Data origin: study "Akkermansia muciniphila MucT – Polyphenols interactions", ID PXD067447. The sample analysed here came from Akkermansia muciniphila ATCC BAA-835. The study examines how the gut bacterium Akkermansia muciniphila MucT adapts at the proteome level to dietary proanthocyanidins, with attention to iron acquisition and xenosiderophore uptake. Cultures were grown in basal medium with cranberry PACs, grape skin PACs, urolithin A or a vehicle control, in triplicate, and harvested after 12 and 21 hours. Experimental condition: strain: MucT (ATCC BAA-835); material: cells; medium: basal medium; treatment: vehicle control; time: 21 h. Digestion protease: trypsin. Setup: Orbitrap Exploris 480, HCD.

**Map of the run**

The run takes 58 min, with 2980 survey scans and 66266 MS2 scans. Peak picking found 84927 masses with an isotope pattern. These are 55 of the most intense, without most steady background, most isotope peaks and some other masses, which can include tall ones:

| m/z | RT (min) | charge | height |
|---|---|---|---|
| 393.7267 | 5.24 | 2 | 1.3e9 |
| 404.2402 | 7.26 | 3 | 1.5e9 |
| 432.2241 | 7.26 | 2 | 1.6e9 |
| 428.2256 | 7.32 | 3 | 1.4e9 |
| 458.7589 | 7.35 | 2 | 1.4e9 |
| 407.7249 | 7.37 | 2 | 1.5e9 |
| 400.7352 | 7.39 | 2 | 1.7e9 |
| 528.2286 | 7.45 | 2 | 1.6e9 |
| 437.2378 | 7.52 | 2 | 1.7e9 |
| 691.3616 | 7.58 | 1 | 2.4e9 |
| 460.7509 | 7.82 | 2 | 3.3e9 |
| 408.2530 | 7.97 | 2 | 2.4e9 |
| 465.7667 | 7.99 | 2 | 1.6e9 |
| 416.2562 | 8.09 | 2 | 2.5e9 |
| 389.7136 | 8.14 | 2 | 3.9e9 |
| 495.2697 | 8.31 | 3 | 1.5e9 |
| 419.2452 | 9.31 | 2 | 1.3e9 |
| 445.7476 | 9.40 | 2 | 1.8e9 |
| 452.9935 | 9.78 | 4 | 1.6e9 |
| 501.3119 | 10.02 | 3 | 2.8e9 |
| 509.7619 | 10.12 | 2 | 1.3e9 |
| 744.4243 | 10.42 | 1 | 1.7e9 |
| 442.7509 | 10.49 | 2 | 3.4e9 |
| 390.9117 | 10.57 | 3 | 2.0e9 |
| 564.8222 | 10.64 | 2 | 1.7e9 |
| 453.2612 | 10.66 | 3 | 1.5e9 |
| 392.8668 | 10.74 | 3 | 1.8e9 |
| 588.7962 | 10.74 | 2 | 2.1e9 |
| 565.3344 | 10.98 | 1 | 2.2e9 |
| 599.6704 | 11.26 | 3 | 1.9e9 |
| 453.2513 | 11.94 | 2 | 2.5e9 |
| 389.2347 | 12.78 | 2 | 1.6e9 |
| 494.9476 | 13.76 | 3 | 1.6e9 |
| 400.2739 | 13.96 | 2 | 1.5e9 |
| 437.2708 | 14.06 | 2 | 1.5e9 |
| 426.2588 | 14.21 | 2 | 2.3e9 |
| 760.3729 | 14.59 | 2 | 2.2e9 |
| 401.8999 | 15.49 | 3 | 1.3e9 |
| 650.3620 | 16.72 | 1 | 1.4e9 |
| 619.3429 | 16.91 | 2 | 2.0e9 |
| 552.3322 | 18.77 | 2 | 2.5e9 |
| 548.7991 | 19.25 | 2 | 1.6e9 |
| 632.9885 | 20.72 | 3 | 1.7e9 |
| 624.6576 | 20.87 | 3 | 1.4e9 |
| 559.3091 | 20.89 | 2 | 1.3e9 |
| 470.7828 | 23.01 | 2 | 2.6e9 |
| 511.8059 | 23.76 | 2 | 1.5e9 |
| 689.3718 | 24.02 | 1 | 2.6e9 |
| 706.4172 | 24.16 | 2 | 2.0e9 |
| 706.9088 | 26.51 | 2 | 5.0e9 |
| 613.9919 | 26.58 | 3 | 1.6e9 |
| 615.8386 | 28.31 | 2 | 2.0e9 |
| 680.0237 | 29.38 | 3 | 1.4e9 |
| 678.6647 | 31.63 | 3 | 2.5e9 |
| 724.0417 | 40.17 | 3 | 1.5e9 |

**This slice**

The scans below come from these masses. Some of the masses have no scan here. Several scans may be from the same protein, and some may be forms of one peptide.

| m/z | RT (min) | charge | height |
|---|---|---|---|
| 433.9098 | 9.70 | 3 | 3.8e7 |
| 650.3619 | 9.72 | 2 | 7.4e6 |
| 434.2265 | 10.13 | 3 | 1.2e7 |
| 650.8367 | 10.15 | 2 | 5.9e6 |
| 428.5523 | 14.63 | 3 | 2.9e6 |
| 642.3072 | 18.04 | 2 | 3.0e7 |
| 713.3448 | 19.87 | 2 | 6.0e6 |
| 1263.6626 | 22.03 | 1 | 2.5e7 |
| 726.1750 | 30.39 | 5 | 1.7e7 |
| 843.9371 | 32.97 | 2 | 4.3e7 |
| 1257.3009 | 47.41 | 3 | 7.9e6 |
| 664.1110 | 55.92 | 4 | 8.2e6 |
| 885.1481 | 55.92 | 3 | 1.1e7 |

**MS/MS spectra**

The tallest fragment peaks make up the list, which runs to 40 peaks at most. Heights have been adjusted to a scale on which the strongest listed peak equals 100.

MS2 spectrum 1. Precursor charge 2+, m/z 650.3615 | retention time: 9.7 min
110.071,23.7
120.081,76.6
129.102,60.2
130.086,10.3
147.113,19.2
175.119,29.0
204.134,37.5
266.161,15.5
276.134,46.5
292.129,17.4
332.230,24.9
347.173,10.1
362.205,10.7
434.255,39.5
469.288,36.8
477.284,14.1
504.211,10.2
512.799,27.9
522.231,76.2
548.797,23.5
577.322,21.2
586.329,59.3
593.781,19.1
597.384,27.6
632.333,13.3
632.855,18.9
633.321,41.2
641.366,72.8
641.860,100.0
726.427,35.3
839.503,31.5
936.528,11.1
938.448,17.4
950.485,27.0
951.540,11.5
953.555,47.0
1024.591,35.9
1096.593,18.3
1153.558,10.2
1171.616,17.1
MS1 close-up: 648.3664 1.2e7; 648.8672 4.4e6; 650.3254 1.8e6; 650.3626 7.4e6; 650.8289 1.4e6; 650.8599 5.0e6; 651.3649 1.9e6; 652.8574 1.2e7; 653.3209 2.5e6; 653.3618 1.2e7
Possible peptides:
#1 GAFANLEKHKGK, very strong
Matched peaks: 147.113 [y1], 204.134 [y2], 332.230 [y3], 469.288 [y4], 597.384 [y5], 726.427 [y6], 839.503 [y7], 953.555 [y8], 477.284 [y8^2], 1024.591 [y9], 512.799 [y9^2], 586.329 [y10^2], 276.134 [b3], 347.173 [b4], 1096.593 [b10], 548.797 [b10^2], 129.102 [y1-H2O], 130.086 [y1-NH3], 936.528 [y8-NH3], 577.322 [y10-H2O^2], 950.485 [b9-H2O], 266.161 [internal-KH], 110.071 [imm. H], 120.081 [imm. F]

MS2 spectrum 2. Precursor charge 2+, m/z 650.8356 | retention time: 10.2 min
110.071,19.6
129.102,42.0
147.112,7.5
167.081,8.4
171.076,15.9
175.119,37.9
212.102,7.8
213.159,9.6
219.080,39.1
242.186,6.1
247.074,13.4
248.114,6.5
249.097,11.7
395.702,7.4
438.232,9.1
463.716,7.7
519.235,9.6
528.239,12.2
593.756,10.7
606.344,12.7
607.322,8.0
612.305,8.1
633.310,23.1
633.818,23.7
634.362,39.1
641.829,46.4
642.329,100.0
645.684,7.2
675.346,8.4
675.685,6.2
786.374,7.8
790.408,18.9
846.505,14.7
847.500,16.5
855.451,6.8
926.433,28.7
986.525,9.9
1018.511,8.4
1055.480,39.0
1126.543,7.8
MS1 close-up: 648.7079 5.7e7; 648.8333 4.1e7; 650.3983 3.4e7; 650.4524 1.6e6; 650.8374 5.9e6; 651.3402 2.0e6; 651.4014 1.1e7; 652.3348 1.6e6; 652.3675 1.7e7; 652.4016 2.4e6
Possible peptides:
#1 QHWKDRFQR, strong
Matched peaks: 175.119 [y1], 606.344 [y4], 1126.543 [b8], 1018.511 [y7-NH3], 248.114 [b2-H2O], 249.097 [b2-NH3], 641.829 [precursor-H2O^2], 642.329 [precursor-NH3^2], 110.071 [imm. H]

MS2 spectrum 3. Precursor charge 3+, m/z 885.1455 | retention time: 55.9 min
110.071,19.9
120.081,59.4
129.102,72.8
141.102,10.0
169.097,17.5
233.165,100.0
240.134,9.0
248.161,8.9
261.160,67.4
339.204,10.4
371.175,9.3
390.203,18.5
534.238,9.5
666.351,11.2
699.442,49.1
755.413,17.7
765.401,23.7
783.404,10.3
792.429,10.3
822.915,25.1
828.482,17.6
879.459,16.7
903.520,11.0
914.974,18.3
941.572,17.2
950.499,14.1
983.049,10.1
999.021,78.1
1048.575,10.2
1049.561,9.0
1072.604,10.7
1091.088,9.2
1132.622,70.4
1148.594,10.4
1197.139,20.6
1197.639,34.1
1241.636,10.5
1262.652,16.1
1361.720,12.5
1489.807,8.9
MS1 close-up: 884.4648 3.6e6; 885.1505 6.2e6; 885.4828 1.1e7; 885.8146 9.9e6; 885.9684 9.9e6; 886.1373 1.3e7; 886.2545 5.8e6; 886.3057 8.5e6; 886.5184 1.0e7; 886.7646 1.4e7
Possible peptides:
#1 FLEPAMAYLKKVCSMLEPLQITK, very strong
Matched peaks: 248.161 [y2], 699.442 [y6], 828.482 [y7], 941.572 [y8], 1072.604 [y9], 1262.652 [y11], 1361.720 [y12], 1489.807 [y13], 983.049 [y17^2], 1048.575 [y18^2], 1132.622 [y20^2], 755.413 [y20^3], 1197.139 [y21^2], 261.160 [b2], 390.203 [b3], 129.102 [y1-H2O], 233.165 [a2], 879.459 [precursor-NH3^3], 141.102 [internal-PA-CO], 169.097 [internal-PA], 339.204 [internal-PLQ], 371.175 [internal-PAMA], 534.238 [internal-PAMAY], 120.081 [imm. F], 1197.639 [y21^2 iso1]

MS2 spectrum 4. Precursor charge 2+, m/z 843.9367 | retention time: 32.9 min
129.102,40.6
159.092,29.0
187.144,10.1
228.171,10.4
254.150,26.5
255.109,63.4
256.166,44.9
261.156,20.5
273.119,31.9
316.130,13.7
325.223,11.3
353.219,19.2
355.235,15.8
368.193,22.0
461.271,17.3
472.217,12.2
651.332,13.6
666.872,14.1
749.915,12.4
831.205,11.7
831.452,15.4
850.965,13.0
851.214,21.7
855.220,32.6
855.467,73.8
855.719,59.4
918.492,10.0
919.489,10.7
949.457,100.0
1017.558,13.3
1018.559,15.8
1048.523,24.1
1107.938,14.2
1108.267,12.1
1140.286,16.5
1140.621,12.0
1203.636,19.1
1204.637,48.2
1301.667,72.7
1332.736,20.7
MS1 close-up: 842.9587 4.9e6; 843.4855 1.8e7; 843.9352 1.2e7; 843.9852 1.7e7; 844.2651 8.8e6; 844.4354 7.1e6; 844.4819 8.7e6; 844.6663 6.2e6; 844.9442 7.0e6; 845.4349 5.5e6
Possible peptides:
#1 NGTLPGVVPAMNFGGGAK, strong
Matched peaks: 949.457 [y10], 1048.523 [y11], 1301.667 [y14], 651.332 [y14^2], 273.119 [b3], 129.102 [y1-H2O], 255.109 [b3-H2O], 368.193 [b4-H2O], 254.150 [internal-PGV], 256.166 [internal-GVV], 353.219 [internal-PGVV]

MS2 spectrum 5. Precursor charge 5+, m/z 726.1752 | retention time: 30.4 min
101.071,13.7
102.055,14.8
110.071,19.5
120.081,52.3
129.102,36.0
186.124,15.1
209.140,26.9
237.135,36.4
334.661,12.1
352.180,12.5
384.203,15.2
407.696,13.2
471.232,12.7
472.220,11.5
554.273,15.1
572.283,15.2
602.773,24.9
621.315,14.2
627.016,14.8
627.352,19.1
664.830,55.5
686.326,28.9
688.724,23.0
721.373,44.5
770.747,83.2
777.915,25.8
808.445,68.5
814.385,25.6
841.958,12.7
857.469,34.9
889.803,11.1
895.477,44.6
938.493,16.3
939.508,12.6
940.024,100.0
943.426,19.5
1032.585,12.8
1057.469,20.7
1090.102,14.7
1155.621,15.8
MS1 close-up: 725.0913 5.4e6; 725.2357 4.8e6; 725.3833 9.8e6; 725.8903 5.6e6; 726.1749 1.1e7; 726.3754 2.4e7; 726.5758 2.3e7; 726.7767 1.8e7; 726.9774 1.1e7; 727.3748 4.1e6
Possible peptides:
#1 HVFSTNQENFLMDGKPVKIISGEMHYPRVPR, very strong
Matched peaks: 186.124 [y3^2], 621.315 [y10^2], 664.830 [y11^2], 721.373 [y12^2], 777.915 [y13^2], 841.958 [y14^2], 940.024 [y16^2], 627.016 [y16^3], 1032.585 [y18^2], 688.724 [y18^3], 1090.102 [y19^2], 1155.621 [y20^2], 770.747 [y20^3], 808.445 [y21^3], 857.469 [y22^3], 895.477 [y23^3], 938.493 [y24^3], 237.135 [b2], 384.203 [b3], 471.232 [b4], 572.283 [b5], 686.326 [b6], 814.385 [b7], 407.696 [b7^2], 943.426 [b8], 472.220 [b8^2], 1057.469 [b9], 602.773 [b10^2], 554.273 [b5-H2O], 334.661 [b6-H2O^2], 209.140 [a2], 101.071 [imm. Q], 102.055 [imm. E], 110.071 [imm. H], 120.081 [imm. F], 627.352 [y16^3 iso1]

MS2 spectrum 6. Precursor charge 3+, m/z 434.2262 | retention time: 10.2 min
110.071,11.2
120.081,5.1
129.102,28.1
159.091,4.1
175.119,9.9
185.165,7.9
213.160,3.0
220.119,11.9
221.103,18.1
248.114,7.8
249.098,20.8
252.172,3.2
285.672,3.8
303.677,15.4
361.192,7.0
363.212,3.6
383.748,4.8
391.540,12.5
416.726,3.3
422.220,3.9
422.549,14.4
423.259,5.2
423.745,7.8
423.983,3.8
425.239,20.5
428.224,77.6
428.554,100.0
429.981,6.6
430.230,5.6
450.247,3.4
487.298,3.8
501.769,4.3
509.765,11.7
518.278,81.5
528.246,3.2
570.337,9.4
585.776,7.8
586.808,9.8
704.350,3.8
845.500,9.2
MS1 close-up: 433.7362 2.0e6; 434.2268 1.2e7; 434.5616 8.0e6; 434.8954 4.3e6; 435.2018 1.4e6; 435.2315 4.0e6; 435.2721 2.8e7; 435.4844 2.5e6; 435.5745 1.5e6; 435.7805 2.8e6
Possible peptides:
#1 QHWKDRFQR, very strong
Matched peaks: 175.119 [y1], 450.247 [y3], 303.677 [y4^2], 361.192 [y5^2], 425.239 [y6^2], 518.278 [y7^2], 586.808 [y8^2], 391.540 [y8^3], 704.350 [y5-NH3], 416.726 [y6-NH3^2], 509.765 [y7-NH3^2], 248.114 [b2-H2O], 249.098 [b2-NH3], 428.224 [precursor-H2O^3], 428.554 [precursor-NH3^3], 110.071 [imm. H], 120.081 [imm. F], 159.091 [imm. W]

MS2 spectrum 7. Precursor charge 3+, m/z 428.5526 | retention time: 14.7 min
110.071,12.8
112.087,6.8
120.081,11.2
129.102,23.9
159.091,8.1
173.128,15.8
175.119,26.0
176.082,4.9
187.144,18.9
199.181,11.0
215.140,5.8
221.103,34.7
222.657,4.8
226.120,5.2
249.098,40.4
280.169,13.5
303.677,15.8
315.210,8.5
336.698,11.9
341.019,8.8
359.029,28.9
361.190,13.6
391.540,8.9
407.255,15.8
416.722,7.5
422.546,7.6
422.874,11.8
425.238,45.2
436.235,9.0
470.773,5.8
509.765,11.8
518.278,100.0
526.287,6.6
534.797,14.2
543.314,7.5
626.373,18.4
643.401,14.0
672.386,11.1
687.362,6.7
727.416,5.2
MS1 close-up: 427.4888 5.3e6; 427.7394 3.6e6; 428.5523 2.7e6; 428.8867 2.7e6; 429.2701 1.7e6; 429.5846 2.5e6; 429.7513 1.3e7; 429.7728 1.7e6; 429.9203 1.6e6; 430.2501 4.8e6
Against scan 6, this peptide measures about 17.02 Da lighter. The peaks in common include that scan's y1, y4^2, y5^2, y6^2, y7^2 and y8^3.
Possible peptides:
#1 [-17.0265]-QHWKDRFQR, very strong
Matched peaks: 175.119 [y1], 303.677 [y4^2], 361.190 [y5^2], 425.238 [y6^2], 518.278 [y7^2], 391.540 [y8^3], 249.098 [b2], 416.722 [y6-NH3^2], 509.765 [y7-NH3^2], 221.103 [a2], 422.546 [precursor-H2O^3], 422.874 [precursor-NH3^3], 110.071 [imm. H], 112.087 [imm. R-NH3], 120.081 [imm. F], 159.091 [imm. W]

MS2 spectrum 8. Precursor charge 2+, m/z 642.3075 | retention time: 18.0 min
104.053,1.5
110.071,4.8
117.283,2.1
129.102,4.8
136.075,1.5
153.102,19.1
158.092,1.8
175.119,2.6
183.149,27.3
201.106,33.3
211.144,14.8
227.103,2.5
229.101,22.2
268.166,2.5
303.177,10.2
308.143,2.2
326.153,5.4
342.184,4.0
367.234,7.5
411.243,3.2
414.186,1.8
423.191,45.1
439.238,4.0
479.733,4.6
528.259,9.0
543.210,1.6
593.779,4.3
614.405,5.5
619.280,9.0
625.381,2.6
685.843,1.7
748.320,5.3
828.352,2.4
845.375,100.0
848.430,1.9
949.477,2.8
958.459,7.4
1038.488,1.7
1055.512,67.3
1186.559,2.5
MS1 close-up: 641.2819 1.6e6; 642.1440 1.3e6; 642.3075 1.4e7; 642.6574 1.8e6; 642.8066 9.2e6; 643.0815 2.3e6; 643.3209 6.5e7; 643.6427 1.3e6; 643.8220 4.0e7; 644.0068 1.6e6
Possible peptides:
#1 PMPLPESNDGAR, very strong
Matched peaks: 175.119 [y1], 303.177 [y3], 619.280 [y6], 748.320 [y7], 845.375 [y8], 423.191 [y8^2], 958.459 [y9], 479.733 [y9^2], 1055.512 [y10], 528.259 [y10^2], 1186.559 [y11], 593.779 [y11^2], 229.101 [b2], 326.153 [b3], 439.238 [b4], 158.092 [y1-NH3], 828.352 [y8-NH3], 414.186 [y8-H2O^2], 1038.488 [y10-NH3], 308.143 [b3-H2O], 201.106 [a2], 411.243 [a4], 183.149 [internal-PL-CO], 211.144 [internal-PL], 227.103 [internal-PE], 342.184 [internal-MPL], 104.053 [imm. M]

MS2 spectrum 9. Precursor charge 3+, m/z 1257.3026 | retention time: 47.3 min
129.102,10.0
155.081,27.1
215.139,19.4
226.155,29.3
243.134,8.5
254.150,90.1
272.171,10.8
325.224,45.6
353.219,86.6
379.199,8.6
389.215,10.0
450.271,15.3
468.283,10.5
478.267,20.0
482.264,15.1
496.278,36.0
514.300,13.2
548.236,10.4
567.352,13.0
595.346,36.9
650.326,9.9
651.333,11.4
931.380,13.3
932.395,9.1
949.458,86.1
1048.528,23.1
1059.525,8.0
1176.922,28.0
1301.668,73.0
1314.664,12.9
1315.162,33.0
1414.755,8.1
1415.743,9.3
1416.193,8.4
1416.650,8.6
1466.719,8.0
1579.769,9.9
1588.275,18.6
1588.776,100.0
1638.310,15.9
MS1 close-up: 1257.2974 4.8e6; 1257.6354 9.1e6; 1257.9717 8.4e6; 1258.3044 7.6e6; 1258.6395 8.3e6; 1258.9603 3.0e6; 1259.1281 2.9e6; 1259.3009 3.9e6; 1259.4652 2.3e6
Compared with scan 4, this peptide measures about 2083.03 Da heavier. The peaks in common include that scan's y10, y11, y14 and y14^2.
Possible peptides:
#1 ELPGVVPFTSDGPNDWMIKNGTLPGVVPAMNFGGGAK, strong
Matched peaks: 389.215 [y5], 650.326 [y7], 949.458 [y10], 1048.528 [y11], 1301.668 [y14], 651.333 [y14^2], 1414.755 [y15], 1314.664 [y26^2], 1588.275 [y31^2], 243.134 [b2], 496.278 [b5], 595.346 [b6], 129.102 [y1-H2O], 1579.769 [y31-NH3^2], 379.199 [b4-H2O], 478.267 [b5-H2O], 215.139 [a2], 468.283 [a5], 567.352 [a6], 254.150 [internal-PGV], 353.219 [internal-PGVV], 450.271 [internal-PGVVP], 548.236 [internal-PFTSD], 1315.162 [y26^2 iso1]

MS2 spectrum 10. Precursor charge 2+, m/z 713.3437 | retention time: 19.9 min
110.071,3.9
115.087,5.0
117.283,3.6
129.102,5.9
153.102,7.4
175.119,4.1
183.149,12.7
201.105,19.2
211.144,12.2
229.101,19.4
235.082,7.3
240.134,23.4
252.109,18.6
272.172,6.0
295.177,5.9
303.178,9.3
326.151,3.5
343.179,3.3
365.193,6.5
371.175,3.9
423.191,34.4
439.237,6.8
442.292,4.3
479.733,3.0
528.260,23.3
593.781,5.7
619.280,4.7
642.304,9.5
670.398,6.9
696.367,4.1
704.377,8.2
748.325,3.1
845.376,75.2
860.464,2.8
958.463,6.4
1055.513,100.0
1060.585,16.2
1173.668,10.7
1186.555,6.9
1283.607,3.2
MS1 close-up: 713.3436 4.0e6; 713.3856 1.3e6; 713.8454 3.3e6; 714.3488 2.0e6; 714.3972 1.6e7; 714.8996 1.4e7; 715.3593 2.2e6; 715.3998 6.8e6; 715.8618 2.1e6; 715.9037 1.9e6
Against scan 8, the neutral mass is about 142.07 Da heavier. The peaks in common include that scan's y8, y8^2, y9, y9^2, y10, y10^2, y11 and y11^2. Moved by the same mass: that scan's b2 to 371.175 (b4 here).
Possible peptides:
#1 AAPMPLPESNDGAR, very strong
Matched peaks: 175.119 [y1], 303.178 [y3], 619.280 [y6], 748.325 [y7], 845.376 [y8], 423.191 [y8^2], 958.463 [y9], 479.733 [y9^2], 1055.513 [y10], 528.260 [y10^2], 1186.555 [y11], 593.781 [y11^2], 1283.607 [y12], 642.304 [y12^2], 240.134 [b3], 371.175 [b4], 115.087 [a2], 343.179 [a4], 183.149 [internal-PL-CO], 201.105 [internal-PM-CO], 211.144 [internal-PL], 229.101 [internal-PM], 326.151 [internal-PMP], 439.237 [internal-PMPL]

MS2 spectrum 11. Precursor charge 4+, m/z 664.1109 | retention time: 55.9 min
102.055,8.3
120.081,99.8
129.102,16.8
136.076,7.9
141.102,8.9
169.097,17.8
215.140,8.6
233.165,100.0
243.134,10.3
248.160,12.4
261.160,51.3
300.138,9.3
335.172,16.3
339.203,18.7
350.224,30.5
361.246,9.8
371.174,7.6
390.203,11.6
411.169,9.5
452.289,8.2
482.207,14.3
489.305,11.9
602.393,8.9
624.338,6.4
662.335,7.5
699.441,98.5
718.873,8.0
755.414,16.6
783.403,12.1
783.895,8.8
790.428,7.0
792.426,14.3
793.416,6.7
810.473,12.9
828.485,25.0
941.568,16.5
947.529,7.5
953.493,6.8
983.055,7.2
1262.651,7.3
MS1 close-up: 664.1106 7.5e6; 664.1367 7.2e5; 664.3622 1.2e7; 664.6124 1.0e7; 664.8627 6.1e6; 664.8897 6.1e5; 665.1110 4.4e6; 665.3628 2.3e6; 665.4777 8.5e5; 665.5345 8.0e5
The same neutral mass as scan 3, in a different charge state and at about the same time. Shared peaks include scan 3's b3, y2, y6, y7, y8, y11, y17^2 and y20^3.
Possible peptides:
#1 FLEPAMAYLKKVCSMLEPLQITK, very strong
Matched peaks: 248.160 [y2], 361.246 [y3], 489.305 [y4], 602.393 [y5], 699.441 [y6], 350.224 [y6^2], 828.485 [y7], 941.568 [y8], 1262.651 [y11], 947.529 [y16^2], 983.055 [y17^2], 755.414 [y20^3], 261.160 [b2], 390.203 [b3], 129.102 [y1-H2O], 810.473 [y7-H2O], 233.165 [a2], 141.102 [internal-PA-CO], 169.097 [internal-PA], 215.140 [internal-IT], 243.134 [internal-LE], 300.138 [internal-PAM], 339.203 [internal-PLQ], 371.174 [internal-PAMA], 452.289 [internal-PLQI], 102.055 [imm. E], 120.081 [imm. F], 136.076 [imm. Y]

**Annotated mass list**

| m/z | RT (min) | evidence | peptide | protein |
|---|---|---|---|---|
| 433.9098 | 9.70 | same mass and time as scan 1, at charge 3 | GAFANLEKHKGK | Beta-galactosidase (B2UM60) |
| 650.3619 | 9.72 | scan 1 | GAFANLEKHKGK | Beta-galactosidase (B2UM60) |
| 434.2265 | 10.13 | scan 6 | QHWKDRFQR | Beta-galactosidase (B2UM60) |
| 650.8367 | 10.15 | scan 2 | QHWKDRFQR | Beta-galactosidase (B2UM60) |
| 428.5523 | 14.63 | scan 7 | [-17.0265]-QHWKDRFQR | Beta-galactosidase (B2UM60) |
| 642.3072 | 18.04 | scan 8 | PMPLPESNDGAR | Beta-galactosidase (B2UM60) |
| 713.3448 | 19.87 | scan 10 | AAPMPLPESNDGAR | Beta-galactosidase (B2UM60) |
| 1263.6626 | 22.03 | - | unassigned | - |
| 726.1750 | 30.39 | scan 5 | HVFSTNQENFLMDGKPVKIISGEMHYPRVPR | Beta-galactosidase (B2UM60) |
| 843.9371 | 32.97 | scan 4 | NGTLPGVVPAMNFGGGAK | Beta-galactosidase (B2UM60) |
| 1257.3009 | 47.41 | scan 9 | ELPGVVPFTSDGPNDWMIKNGTLPGVVPAMNFGGGAK | Beta-galactosidase (B2UM60) |
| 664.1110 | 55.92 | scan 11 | FLEPAMAYLKKVCSMLEPLQITK | Beta-galactosidase (B2UM60) |
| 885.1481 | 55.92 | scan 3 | FLEPAMAYLKKVCSMLEPLQITK | Beta-galactosidase (B2UM60) |

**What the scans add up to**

- Scans 1, 2, 3, 4, 5, 6, 7, 8, 9, 10 and 11: 8 peptides of Beta-galactosidase (Amuc_1686, B2UM60). These scans cover residues 18-71, 154-176 and 209-257 of its 780 residues.